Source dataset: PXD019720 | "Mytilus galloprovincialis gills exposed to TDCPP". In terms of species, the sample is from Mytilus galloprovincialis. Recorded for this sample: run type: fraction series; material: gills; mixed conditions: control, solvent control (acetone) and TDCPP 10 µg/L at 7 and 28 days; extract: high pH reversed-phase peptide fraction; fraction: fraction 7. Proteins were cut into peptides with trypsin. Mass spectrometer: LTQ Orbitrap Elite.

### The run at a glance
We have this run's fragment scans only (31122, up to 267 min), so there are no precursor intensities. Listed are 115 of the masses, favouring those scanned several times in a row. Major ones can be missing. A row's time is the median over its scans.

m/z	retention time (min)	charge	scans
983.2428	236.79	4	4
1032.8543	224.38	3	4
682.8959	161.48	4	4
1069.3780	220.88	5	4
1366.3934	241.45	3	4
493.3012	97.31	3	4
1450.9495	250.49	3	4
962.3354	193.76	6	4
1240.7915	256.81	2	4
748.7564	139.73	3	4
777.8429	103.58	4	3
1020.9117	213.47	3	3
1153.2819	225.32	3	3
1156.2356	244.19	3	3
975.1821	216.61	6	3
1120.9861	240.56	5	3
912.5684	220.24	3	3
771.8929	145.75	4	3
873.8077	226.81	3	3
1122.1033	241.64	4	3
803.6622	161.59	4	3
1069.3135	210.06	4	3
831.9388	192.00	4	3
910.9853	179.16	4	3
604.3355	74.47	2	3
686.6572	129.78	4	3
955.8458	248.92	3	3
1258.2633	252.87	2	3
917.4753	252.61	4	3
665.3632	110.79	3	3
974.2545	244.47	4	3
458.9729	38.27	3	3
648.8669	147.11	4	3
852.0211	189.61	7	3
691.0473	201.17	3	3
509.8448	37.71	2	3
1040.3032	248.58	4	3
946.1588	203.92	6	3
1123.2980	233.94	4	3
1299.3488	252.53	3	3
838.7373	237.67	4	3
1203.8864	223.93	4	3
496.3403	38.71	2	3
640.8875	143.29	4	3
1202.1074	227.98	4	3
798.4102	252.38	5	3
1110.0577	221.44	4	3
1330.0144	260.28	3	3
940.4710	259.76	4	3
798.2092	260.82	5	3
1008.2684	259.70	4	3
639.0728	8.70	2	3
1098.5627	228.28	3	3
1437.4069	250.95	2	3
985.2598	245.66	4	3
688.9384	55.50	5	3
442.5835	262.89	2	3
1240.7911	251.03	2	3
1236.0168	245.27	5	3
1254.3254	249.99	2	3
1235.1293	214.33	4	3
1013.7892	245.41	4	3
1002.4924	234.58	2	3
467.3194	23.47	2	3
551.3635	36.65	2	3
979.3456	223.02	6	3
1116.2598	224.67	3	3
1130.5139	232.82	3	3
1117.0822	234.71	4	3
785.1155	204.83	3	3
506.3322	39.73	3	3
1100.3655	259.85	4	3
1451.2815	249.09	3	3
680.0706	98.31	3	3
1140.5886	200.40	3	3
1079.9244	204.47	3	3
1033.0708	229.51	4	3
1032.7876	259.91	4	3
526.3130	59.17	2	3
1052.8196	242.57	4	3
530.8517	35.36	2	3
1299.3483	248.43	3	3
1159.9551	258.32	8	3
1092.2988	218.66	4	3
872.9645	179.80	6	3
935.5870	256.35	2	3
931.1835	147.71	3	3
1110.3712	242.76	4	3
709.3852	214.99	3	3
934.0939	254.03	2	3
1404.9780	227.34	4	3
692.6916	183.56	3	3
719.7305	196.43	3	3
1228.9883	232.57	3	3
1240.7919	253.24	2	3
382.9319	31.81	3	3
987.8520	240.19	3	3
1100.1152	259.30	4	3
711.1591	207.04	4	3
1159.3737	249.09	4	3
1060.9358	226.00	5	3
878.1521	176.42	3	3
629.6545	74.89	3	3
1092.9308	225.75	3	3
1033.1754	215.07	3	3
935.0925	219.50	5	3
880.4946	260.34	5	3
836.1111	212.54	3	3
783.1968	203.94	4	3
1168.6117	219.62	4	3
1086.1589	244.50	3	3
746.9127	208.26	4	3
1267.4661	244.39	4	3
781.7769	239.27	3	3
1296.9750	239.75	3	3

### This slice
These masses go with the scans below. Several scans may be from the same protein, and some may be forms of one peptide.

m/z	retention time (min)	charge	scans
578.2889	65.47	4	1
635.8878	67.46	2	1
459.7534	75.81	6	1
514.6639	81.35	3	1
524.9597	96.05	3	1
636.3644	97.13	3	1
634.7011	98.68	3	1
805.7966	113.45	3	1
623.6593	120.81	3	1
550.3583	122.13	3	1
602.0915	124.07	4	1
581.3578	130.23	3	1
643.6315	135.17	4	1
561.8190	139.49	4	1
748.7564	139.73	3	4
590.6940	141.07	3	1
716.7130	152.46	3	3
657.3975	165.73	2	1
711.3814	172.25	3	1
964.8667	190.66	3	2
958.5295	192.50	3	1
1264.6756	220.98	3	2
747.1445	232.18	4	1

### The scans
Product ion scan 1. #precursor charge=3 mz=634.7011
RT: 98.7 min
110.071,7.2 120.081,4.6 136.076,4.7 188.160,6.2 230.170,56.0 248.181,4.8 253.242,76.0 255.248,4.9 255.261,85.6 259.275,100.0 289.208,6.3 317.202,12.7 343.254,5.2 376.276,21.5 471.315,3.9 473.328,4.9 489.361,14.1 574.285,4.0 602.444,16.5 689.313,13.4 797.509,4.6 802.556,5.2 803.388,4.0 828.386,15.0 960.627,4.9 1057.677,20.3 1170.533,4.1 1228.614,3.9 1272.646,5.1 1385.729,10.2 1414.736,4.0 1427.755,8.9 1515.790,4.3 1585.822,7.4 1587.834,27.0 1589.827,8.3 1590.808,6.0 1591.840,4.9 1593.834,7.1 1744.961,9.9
Suggested sequence: [+229.1629]-SPC[+57.0215]DRPSASILIK[+229.1629]
How sure: 0.99
Protein: non-specific serine/threonine protein kinase (MGAL_10B023777, A0A8B6HGB4)
Peaks accounted for:
230.170: intact tag
376.276: y1
1057.677: y8
602.444: y3
828.386: b5-NH3
489.361: y2
689.313: b4
317.202: b1
289.208: a1
802.556: y5
960.627: y7
1170.533: b9-NH3
574.285: b3

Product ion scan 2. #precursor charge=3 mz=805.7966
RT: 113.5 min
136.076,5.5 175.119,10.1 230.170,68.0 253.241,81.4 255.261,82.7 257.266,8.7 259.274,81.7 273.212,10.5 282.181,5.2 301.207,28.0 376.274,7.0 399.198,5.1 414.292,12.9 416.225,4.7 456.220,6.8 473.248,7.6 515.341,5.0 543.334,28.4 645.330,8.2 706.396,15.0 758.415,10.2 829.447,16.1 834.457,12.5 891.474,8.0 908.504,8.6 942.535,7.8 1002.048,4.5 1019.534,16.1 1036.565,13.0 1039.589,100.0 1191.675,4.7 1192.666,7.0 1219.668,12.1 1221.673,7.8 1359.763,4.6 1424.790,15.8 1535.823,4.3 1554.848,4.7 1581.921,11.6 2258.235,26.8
Suggested sequence: [+229.1629]-AIEYQGQK[+229.1629]PLAITAGPGSR
How sure: 0.99
Protein: Uncharacterized protein (MGAL_10B021717, A0A8B6FP69)
Peaks accounted for:
1039.589: y11
230.170: intact tag
543.334: b3
301.207: b1
829.447: y9
1019.534: b7
706.396: b4
414.292: b2
834.457: b5
1581.921: y14
273.212: a1
758.415: y8
175.119: y1
645.330: y7
891.474: b6
942.535: y10
473.248: y5
456.220: y5-NH3
136.076: Y immonium
282.181: int PLA
399.198: y4-NH3
515.341: a3
416.225: y4
1359.763: b8-NH3

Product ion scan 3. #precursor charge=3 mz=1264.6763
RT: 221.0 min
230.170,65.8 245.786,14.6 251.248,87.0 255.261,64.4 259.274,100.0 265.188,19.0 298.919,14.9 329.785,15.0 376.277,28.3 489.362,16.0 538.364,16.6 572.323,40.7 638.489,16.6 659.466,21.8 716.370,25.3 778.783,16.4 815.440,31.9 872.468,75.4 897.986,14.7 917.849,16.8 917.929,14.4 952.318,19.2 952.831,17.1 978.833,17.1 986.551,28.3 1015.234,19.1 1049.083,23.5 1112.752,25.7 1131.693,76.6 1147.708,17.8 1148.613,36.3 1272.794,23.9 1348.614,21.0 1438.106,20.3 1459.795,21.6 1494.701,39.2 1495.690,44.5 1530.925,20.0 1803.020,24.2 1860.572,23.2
Suggested sequence: [+229.1629]-NLDSGVGLYAC[+57.0215]DPEAYTTFK[+229.1629]PLFDAVIK[+229.1629]
How sure: 0.90
Protein: Creatine kinase (MGAL_10B039074, A0A8B6G3F1)
Peaks accounted for:
1131.693: y8
872.468: b7
230.170: intact tag
572.323: b3
1494.701: b12
1148.613: b9
815.440: b6
376.277: y1
716.370: b5
659.466: y4
489.362: y2

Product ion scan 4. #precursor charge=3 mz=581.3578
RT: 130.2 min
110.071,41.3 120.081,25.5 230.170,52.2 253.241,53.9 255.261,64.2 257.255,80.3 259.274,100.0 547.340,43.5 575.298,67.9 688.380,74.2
Suggested sequence: [+229.1629]-GSSNIPVVLVGNK[+229.1629]
How sure: 0.90
Protein: Ras homolog enriched in brain (MGAL_10B022496, A0A8B6BFI8)
Peaks accounted for:
688.380: b5
575.298: b4
230.170: intact tag
547.340: y3

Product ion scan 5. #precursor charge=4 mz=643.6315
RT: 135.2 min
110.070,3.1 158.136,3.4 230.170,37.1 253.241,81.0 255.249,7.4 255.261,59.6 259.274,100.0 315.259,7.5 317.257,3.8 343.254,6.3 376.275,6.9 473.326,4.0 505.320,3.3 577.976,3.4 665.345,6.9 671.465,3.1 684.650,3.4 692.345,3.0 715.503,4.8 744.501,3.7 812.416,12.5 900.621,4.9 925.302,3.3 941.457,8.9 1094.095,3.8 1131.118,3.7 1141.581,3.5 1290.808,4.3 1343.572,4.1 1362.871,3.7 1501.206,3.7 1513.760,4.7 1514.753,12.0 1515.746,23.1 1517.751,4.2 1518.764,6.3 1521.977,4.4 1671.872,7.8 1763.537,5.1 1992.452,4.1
Suggested sequence: [+229.1629]-LSK[+229.1629]LPEFK[+229.1629]EFC[+57.0215]EK[+229.1629]
How sure: 0.90
Protein: Creatine kinase (MGAL_10B039074, A0A8B6G3F1)
Peaks accounted for:
230.170: intact tag
812.416: y4
941.457: y5
1671.872: y9
315.259: a1
376.275: y1
665.345: y3
343.254: b1
900.621: b4
505.320: y2

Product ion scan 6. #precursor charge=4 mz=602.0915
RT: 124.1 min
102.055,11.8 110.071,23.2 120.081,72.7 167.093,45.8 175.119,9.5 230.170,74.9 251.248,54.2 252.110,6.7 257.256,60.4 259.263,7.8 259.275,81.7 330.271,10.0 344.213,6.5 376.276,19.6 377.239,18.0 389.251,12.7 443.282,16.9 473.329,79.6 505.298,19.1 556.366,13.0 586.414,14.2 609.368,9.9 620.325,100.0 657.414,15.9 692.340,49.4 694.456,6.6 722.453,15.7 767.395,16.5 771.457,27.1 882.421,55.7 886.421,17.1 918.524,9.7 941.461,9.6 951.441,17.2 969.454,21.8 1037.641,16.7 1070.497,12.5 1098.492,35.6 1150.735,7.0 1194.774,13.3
Suggested sequence: [+229.1629]-FQDFDSELGGHK[+229.1629]IPK[+229.1629]
How sure: 0.99
Protein: Cytochrome P450, family 20, subfamily A (MGAL_10B066262, A0A8B6EUB2)
Peaks accounted for:
620.325: b3
473.329: y2
230.170: intact tag
120.081: F immonium
882.421: b5
1098.492: b7
110.071: H immonium
969.454: b6
376.276: y1
505.298: b2
377.239: b1
951.441: b6-H2O
767.395: b4
586.414: y3
1194.774: y7
1070.497: a7
102.055: E immonium
609.368: int GGHK[+229.1629]
941.461: a6
252.110: int GGH

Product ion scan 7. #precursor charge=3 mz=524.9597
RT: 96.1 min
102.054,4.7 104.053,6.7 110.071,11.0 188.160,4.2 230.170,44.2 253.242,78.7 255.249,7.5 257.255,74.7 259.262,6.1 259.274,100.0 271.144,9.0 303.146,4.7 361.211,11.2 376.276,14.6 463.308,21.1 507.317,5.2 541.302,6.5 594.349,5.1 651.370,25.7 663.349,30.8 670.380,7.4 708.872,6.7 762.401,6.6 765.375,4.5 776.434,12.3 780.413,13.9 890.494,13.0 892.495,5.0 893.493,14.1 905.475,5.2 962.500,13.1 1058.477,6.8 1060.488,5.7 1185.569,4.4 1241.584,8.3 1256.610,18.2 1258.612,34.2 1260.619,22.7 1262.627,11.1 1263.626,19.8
Suggested sequence: [+229.1629]-MYRLEGMSK[+229.1629]
How sure: 0.99
Protein: Creatine kinase (MGAL_10B039074, A0A8B6G3F1)
Peaks accounted for:
230.170: intact tag
663.349: b3-NH3
651.370: y4
463.308: y2
376.276: y1
893.493: y6
780.413: y5
962.500: b6-NH3
776.434: b4-NH3
361.211: b1
104.053: M immonium
762.401: y5-H2O
905.475: b5-NH3
594.349: y3
102.054: E immonium

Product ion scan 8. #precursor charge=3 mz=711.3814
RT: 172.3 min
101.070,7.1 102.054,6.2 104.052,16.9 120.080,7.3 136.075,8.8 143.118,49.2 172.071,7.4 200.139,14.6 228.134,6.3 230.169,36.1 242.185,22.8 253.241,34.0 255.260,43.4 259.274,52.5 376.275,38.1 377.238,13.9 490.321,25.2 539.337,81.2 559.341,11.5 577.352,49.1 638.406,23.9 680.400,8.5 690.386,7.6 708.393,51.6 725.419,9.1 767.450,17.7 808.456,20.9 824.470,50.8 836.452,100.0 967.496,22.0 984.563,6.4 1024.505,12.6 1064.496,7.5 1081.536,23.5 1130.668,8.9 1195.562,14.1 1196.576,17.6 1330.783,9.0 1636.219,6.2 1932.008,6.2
Suggested sequence: [+229.1629]-FISMQMGGNLGEVYK[+229.1629]
How sure: 0.99
Protein: Creatine kinase (MGAL_10B039074, A0A8B6G3F1)
Peaks accounted for:
836.452: b5
539.337: y2
708.393: b4
824.470: y5
577.352: b3
376.275: y1
230.169: intact tag
490.321: b2
638.406: y3
1081.536: b8
967.496: b6
808.456: a5
767.450: y4
104.052: M immonium
200.139: int NL-CO
377.238: b1
1024.505: b7
559.341: b3-H2O
136.075: Y immonium
680.400: a4
690.386: b4-H2O
172.071: int GN
120.080: F immonium
101.070: Q immonium
228.134: int NL
102.054: E immonium

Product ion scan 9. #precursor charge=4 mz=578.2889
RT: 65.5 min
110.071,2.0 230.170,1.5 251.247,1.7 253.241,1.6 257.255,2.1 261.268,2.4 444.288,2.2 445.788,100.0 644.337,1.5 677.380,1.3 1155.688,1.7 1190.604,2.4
Suggested sequence: [+229.1629]-SHDGYSFPPC[+57.0215]SNK[+229.1629]EAR
How sure: 0.60
Protein: Creatine kinase (MGAL_10B039074, A0A8B6G3F1), if the peptide is right
Peaks accounted for:
1190.604: y8
110.071: H immonium
644.337: y9²⁺
230.170: intact tag

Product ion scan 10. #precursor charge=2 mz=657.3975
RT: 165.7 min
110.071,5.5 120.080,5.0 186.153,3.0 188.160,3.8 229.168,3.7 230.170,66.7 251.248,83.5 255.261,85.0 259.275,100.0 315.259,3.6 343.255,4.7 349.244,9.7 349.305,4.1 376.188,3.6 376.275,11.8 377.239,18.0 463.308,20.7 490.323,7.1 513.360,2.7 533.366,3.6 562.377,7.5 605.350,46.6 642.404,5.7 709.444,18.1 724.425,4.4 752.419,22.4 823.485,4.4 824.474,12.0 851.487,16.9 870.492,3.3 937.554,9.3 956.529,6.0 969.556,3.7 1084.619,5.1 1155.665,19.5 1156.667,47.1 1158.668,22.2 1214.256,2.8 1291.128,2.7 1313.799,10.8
Suggested sequence: [+229.1629]-FIDFVSK[+229.1629]
How sure: 0.98
Protein: non-specific serine/threonine protein kinase (MGAL_10B033857, A0A8B6EM96)
Peaks accounted for:
230.170: intact tag
605.350: b3
752.419: b4
463.308: y2
709.444: y4
377.239: b1
851.487: b5
824.474: y5
376.275: y1
349.244: a1
937.554: y6
562.377: y3
490.323: b2
120.080: F immonium
724.425: a4
376.188: int IDF

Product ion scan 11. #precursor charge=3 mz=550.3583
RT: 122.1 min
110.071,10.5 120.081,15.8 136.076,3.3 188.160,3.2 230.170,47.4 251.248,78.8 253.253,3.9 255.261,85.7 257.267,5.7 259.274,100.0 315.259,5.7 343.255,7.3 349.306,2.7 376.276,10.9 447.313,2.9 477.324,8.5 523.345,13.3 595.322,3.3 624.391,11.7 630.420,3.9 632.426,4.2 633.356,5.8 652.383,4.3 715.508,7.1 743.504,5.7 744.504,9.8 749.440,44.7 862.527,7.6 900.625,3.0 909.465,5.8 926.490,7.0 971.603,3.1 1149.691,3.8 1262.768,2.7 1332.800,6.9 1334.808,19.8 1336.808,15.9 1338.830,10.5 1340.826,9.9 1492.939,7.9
Relative to scan 5, this peptide measures about 922.44 Da lighter. Shared peaks include that scan's b1, b4 and y1. Shifted by that mass: scan 5's y9 to 749.440 (y4 here).
Suggested sequence: [+229.1629]-LSK[+229.1629]LPEFK[+229.1629]
How sure: 0.99
Protein: Creatine kinase (MGAL_10B039074, A0A8B6G3F1)
Peaks accounted for:
230.170: intact tag
749.440: y4
120.081: F immonium
523.345: y2
376.276: y1
862.527: y5
343.255: b1
315.259: a1
652.383: y3
900.625: b4

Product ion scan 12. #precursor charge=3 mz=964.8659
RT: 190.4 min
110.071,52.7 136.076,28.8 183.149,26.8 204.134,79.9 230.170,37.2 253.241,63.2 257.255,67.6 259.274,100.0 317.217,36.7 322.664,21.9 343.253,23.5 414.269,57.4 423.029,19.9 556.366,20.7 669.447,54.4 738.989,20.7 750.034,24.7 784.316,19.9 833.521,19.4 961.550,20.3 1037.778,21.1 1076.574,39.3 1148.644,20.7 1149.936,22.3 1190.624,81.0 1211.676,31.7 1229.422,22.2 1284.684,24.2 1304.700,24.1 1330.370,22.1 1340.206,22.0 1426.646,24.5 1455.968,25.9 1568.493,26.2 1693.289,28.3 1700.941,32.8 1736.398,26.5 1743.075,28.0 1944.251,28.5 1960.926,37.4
Suggested sequence: none found

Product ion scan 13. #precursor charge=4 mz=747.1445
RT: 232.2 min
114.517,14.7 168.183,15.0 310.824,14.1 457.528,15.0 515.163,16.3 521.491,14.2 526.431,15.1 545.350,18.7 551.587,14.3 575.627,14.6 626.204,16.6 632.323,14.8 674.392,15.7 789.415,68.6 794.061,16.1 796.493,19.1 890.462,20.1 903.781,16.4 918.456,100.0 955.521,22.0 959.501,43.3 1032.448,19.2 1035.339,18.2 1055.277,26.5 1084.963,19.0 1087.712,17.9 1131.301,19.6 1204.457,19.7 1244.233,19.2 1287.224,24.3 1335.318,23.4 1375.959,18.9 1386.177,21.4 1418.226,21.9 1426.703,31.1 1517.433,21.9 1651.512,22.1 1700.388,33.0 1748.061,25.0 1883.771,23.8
Suggested sequence: [+229.1629]-TLTEDEIATLMLDTLHGLNYLHSR
How sure: 0.60
Protein: non-specific serine/threonine protein kinase (MGAL_10B033857, A0A8B6EM96), if the peptide is right
Peaks accounted for:
918.456: b6
789.415: b5
959.501: y8
890.462: a6
545.350: b3
674.392: b4

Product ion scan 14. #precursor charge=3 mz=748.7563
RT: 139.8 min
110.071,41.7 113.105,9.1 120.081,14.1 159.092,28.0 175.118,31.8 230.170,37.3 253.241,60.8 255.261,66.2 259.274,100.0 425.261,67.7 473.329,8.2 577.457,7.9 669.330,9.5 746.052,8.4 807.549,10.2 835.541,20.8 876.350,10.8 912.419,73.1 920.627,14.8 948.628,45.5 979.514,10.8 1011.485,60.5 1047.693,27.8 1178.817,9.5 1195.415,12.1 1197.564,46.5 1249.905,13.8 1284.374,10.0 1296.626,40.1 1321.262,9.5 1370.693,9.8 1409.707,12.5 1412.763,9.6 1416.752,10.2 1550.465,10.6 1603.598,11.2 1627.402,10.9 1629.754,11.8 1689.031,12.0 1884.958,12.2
Suggested sequence: [+229.1629]-K[+229.1629]TFLVWVNEEDHLR
How sure: 0.99
Protein: Creatine kinase (MGAL_10B039074, A0A8B6G3F1)
Peaks accounted for:
912.419: y7
425.261: y3
1011.485: y8
1197.564: y9
948.628: b4
110.071: H immonium
1296.626: y10
230.170: intact tag
175.118: y1
159.092: W immonium
1047.693: b5
835.541: b3
920.627: a4
120.081: F immonium
1409.707: y11
807.549: a3
669.330: y5

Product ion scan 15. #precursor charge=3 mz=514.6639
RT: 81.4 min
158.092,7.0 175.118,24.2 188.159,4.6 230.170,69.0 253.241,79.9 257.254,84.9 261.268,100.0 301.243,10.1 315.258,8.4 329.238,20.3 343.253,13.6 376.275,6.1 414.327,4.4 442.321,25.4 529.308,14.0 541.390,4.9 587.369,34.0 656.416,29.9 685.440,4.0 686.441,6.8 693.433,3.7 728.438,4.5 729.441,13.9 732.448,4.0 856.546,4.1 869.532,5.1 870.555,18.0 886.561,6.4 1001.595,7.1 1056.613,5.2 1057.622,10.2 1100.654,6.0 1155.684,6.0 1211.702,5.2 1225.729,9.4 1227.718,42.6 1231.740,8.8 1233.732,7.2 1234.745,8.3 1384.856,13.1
Suggested sequence: [+229.1629]-VIVDK[+229.1629]PVSAR
How sure: 0.99
Protein: PID domain-containing protein (MGAL_10B082430, A0A8B6CF89)
Peaks accounted for:
230.170: intact tag
656.416: b4
442.321: b2
175.118: y1
329.238: b1
529.308: y5
301.243: a1
1001.595: y7
158.092: y1-NH3
886.561: y6
1100.654: y8
869.532: y6-NH3
541.390: b3
414.327: a2
685.440: int IVDK[+229.1629]

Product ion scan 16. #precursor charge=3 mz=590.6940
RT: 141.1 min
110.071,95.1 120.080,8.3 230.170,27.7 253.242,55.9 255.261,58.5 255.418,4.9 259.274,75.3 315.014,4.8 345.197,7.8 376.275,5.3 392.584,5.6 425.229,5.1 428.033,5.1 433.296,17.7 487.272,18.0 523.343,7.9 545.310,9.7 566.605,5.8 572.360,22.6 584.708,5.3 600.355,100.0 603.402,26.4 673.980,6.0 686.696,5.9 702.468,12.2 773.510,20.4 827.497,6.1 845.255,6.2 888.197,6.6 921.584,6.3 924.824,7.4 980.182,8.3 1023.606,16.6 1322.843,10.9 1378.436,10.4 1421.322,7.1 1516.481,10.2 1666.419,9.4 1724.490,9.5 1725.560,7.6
Suggested sequence: [+229.1629]-EAGIHLFAVGIGK[+229.1629]
How sure: 0.99
Protein: VWFA domain-containing protein (MGAL_10B022717, A0A8B6CQI1)
Peaks accounted for:
600.355: b4
110.071: H immonium
230.170: intact tag
603.402: y4
572.360: a4
773.510: y6
487.272: b3
433.296: y2
702.468: y5
120.080: F immonium
376.275: y1

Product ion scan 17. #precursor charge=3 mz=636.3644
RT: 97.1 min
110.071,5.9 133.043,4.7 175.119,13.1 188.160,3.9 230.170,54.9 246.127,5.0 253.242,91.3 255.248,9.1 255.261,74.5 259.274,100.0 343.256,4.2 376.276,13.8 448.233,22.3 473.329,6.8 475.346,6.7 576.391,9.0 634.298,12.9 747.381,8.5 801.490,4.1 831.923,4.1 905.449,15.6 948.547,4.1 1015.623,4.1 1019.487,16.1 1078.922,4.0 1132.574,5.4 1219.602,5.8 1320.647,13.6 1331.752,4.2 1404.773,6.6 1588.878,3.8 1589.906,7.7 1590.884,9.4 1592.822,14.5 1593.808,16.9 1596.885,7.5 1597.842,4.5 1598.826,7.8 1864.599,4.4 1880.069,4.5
Suggested sequence: [+229.1629]-K[+229.1629]TSLNGTLADC[+57.0215]IR
How sure: 0.99
Protein: Creatine kinase (MGAL_10B039074, A0A8B6G3F1)
Peaks accounted for:
230.170: intact tag
448.233: y3
1019.487: y9
905.449: y8
1320.647: y12
175.119: y1
634.298: y5
747.381: y6
1219.602: y11
1132.574: y10
133.043: C(cam) immonium

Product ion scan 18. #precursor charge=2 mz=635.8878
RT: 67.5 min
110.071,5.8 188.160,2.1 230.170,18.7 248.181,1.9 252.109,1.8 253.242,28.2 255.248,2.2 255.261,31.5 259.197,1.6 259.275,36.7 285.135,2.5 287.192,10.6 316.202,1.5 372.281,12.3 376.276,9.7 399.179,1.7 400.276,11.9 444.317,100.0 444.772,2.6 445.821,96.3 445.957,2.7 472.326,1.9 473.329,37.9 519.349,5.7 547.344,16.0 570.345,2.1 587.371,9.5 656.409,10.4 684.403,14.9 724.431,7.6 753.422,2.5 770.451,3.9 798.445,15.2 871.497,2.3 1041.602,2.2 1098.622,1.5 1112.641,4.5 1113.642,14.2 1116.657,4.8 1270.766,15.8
Suggested sequence: [+229.1629]-GIFHNPK[+229.1629]
How sure: 0.99
Protein: Creatine kinase (MGAL_10B039074, A0A8B6G3F1)
Peaks accounted for:
473.329: y2
230.170: intact tag
547.344: b3
1270.766: p
798.445: b5
684.403: b4
372.281: a2
400.276: b2
287.192: b1
656.409: a4
376.276: y1
587.371: y3
724.431: y4
110.071: H immonium
519.349: a3
770.451: a5
871.497: y5
570.345: y3-NH3
399.179: int FHN
259.197: a1

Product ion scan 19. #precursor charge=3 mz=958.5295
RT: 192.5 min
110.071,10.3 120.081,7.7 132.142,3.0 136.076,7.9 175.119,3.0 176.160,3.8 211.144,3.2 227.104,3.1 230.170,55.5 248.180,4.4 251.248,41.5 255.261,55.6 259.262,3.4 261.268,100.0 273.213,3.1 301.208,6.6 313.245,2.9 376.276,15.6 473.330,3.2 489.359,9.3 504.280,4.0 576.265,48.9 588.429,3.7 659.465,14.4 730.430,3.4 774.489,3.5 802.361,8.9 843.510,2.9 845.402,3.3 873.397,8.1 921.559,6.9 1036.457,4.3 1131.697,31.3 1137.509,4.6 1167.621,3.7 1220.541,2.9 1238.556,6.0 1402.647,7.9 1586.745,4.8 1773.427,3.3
Relative to scan 3, the neutral mass is about 918.44 Da lighter. Shared peaks include scan 3's y1, y2, y4 and y8. Shifted by that mass: scan 3's b12 to 576.265 (b3 here).
Suggested sequence: [+229.1629]-AC[+57.0215]DPEAYTTFK[+229.1629]PLFDAVIK[+229.1629]
How sure: 0.99
Protein: Creatine kinase (MGAL_10B039074, A0A8B6G3F1)
Peaks accounted for:
230.170: intact tag
576.265: b3
1131.697: y8
376.276: y1
659.465: y4
489.359: y2
802.361: b5
873.397: b6
136.076: Y immonium
120.081: F immonium
921.559: y6
301.208: b1
1238.556: b9
1137.509: b8
1036.457: b7
588.429: y3
774.489: y5
845.402: a6
273.213: a1
1220.541: b9-H2O

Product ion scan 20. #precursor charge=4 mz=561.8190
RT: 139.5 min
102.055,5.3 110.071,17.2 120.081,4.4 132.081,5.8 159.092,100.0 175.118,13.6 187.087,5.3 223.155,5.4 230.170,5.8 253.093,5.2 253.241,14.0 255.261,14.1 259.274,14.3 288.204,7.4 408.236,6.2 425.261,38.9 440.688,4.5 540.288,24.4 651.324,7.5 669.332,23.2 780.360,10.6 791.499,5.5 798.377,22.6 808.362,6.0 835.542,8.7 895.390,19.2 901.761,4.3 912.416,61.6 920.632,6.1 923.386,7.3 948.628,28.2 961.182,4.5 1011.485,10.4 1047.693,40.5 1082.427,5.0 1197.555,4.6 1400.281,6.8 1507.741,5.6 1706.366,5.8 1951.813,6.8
Same neutral mass as scan 14, at another charge and at about the same time. The peaks in common include scan 14's b4, b5, y1, y3, y5, y7, y8 and y9.
Suggested sequence: [+229.1629]-K[+229.1629]TFLVWVNEEDHLR
How sure: 0.99
Protein: Creatine kinase (MGAL_10B039074, A0A8B6G3F1)
Peaks accounted for:
159.092: W immonium
912.416: y7
1047.693: b5
425.261: y3
948.628: b4
540.288: y4
669.332: y5
798.377: y6
895.390: y7-NH3
110.071: H immonium
175.118: y1
780.360: y6-H2O
1011.485: y8
835.542: b3
651.324: y5-H2O
288.204: y2
408.236: y3-NH3
920.632: a4
230.170: intact tag
102.055: E immonium
253.093: int DH
1197.555: y9
120.081: F immonium

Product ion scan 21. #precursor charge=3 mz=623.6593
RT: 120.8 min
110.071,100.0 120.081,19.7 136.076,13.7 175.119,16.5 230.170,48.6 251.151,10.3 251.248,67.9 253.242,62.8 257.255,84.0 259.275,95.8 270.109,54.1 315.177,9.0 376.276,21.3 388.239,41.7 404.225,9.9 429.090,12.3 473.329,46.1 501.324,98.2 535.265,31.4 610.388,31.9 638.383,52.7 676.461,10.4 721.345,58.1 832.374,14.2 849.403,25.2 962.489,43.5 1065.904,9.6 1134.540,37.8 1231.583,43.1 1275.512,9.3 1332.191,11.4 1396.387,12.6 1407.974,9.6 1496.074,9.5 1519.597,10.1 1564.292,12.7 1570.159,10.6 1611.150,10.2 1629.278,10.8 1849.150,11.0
Suggested sequence: [+229.1629]-GTIHPGDLQWMTAGR
How sure: 0.99
Protein: Pirin (MGAL_10B002590, A0A8B6FER9)
Peaks accounted for:
110.071: H immonium
501.324: b3
721.345: y6
270.109: int PGD
638.383: b4
230.170: intact tag
473.329: a3
962.489: y8
1231.583: y11
388.239: b2
1134.540: y10
610.388: a4
535.265: y5
849.403: y7
175.119: y1
832.374: y7-NH3
251.151: int IH
404.225: y4

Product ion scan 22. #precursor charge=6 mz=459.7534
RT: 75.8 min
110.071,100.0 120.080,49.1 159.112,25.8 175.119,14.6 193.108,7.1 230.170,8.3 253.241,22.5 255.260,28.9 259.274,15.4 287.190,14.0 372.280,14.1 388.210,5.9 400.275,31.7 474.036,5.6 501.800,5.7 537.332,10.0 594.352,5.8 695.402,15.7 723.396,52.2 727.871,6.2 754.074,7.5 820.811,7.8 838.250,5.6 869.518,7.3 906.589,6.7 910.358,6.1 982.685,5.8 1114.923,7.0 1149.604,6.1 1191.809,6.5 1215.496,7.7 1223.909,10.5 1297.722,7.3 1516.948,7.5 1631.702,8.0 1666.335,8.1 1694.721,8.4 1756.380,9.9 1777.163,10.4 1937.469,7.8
Suggested sequence: [+229.1629]-GIHGEHTESVGGVFDISNK[+229.1629]RR
How sure: 0.90
Protein: Creatine kinase (MGAL_10B039074, A0A8B6G3F1)
Peaks accounted for:
110.071: H immonium
723.396: b5
120.080: F immonium
400.275: b2
695.402: a5
175.119: y1
372.280: a2
287.190: b1
537.332: b3
230.170: intact tag
594.352: b4

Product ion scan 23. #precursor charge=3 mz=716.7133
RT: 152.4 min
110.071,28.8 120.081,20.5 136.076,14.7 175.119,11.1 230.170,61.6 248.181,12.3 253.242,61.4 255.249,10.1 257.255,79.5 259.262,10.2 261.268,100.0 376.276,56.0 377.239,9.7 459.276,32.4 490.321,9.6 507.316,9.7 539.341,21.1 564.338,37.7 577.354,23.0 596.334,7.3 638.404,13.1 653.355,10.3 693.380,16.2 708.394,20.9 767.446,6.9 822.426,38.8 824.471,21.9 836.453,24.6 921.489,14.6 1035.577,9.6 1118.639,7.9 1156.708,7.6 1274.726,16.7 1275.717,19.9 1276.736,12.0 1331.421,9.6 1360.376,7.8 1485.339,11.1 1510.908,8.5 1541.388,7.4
Compared with scan 8, this peptide measures about 16.00 Da heavier. Recurring here: that scan's b3, b4, b5, y1, y2, y3, y4 and y5.
Suggested sequence: [+229.1629]-FISMQM[+15.9949]GGNLGEVYK[+229.1629]
How sure: 0.99
Protein: Creatine kinase (MGAL_10B039074, A0A8B6G3F1)
Peaks accounted for:
230.170: intact tag
376.276: y1
836.453: b5
577.354: b3
824.471: y5
539.341: y2
708.394: b4
120.081: F immonium
136.076: Y immonium
638.404: y3
377.239: b1
490.321: b2
767.446: y4

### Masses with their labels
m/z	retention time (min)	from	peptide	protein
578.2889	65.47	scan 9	[+229.1629]-SHDGYSFPPC[+57.0215]SNK[+229.1629]EAR (uncertain)	Creatine kinase (A0A8B6G3F1), if the peptide is right
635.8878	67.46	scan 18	[+229.1629]-GIFHNPK[+229.1629]	Creatine kinase (A0A8B6G3F1)
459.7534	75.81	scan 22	[+229.1629]-GIHGEHTESVGGVFDISNK[+229.1629]RR	Creatine kinase (A0A8B6G3F1)
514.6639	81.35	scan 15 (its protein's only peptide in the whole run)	[+229.1629]-VIVDK[+229.1629]PVSAR	PID domain-containing protein (A0A8B6CF89) (rests on one peptide)
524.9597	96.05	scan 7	[+229.1629]-MYRLEGMSK[+229.1629]	Creatine kinase (A0A8B6G3F1)
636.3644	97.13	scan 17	[+229.1629]-K[+229.1629]TSLNGTLADC[+57.0215]IR	Creatine kinase (A0A8B6G3F1)
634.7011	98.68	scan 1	[+229.1629]-SPC[+57.0215]DRPSASILIK[+229.1629]	non-specific serine/threonine protein kinase (A0A8B6HGB4)
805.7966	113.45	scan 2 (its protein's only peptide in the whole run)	[+229.1629]-AIEYQGQK[+229.1629]PLAITAGPGSR	Uncharacterized protein (A0A8B6FP69) (rests on one peptide)
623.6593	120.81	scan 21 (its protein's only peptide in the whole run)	[+229.1629]-GTIHPGDLQWMTAGR	Pirin (A0A8B6FER9) (rests on one peptide)
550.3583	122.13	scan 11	[+229.1629]-LSK[+229.1629]LPEFK[+229.1629]	Creatine kinase (A0A8B6G3F1)
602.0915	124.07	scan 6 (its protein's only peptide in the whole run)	[+229.1629]-FQDFDSELGGHK[+229.1629]IPK[+229.1629]	Cytochrome P450, family 20, subfamily A (A0A8B6EUB2) (rests on one peptide)
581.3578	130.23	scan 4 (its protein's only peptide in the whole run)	[+229.1629]-GSSNIPVVLVGNK[+229.1629]	Ras homolog enriched in brain (A0A8B6BFI8) (rests on one peptide)
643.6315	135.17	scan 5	[+229.1629]-LSK[+229.1629]LPEFK[+229.1629]EFC[+57.0215]EK[+229.1629]	Creatine kinase (A0A8B6G3F1)
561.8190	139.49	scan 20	[+229.1629]-K[+229.1629]TFLVWVNEEDHLR	Creatine kinase (A0A8B6G3F1)
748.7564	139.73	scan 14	[+229.1629]-K[+229.1629]TFLVWVNEEDHLR	Creatine kinase (A0A8B6G3F1)
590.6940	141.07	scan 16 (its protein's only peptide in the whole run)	[+229.1629]-EAGIHLFAVGIGK[+229.1629]	VWFA domain-containing protein (A0A8B6CQI1) (rests on one peptide)
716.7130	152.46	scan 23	[+229.1629]-FISMQM[+15.9949]GGNLGEVYK[+229.1629]	Creatine kinase (A0A8B6G3F1)
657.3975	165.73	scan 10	[+229.1629]-FIDFVSK[+229.1629]	non-specific serine/threonine protein kinase (A0A8B6EM96)
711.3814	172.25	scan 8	[+229.1629]-FISMQMGGNLGEVYK[+229.1629]	Creatine kinase (A0A8B6G3F1)
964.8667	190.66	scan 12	unlabelled	-
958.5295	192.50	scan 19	[+229.1629]-AC[+57.0215]DPEAYTTFK[+229.1629]PLFDAVIK[+229.1629]	Creatine kinase (A0A8B6G3F1)
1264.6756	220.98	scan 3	[+229.1629]-NLDSGVGLYAC[+57.0215]DPEAYTTFK[+229.1629]PLFDAVIK[+229.1629]	Creatine kinase (A0A8B6G3F1)
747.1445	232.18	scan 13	[+229.1629]-TLTEDEIATLMLDTLHGLNYLHSR (uncertain)	non-specific serine/threonine protein kinase (A0A8B6EM96), if the peptide is right

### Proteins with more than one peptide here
- Scans 3, 5, 7, 8, 11, 14, 17, 18, 19, 20, 22 and 23: 10 peptides of Creatine kinase (MGAL_10B039074, A0A8B6G3F1). These scans cover residues 40-52, 57-84, 164-172, 206-241, 287-299 and 306-326 of its 341 residues. Scan 9 may belong here too.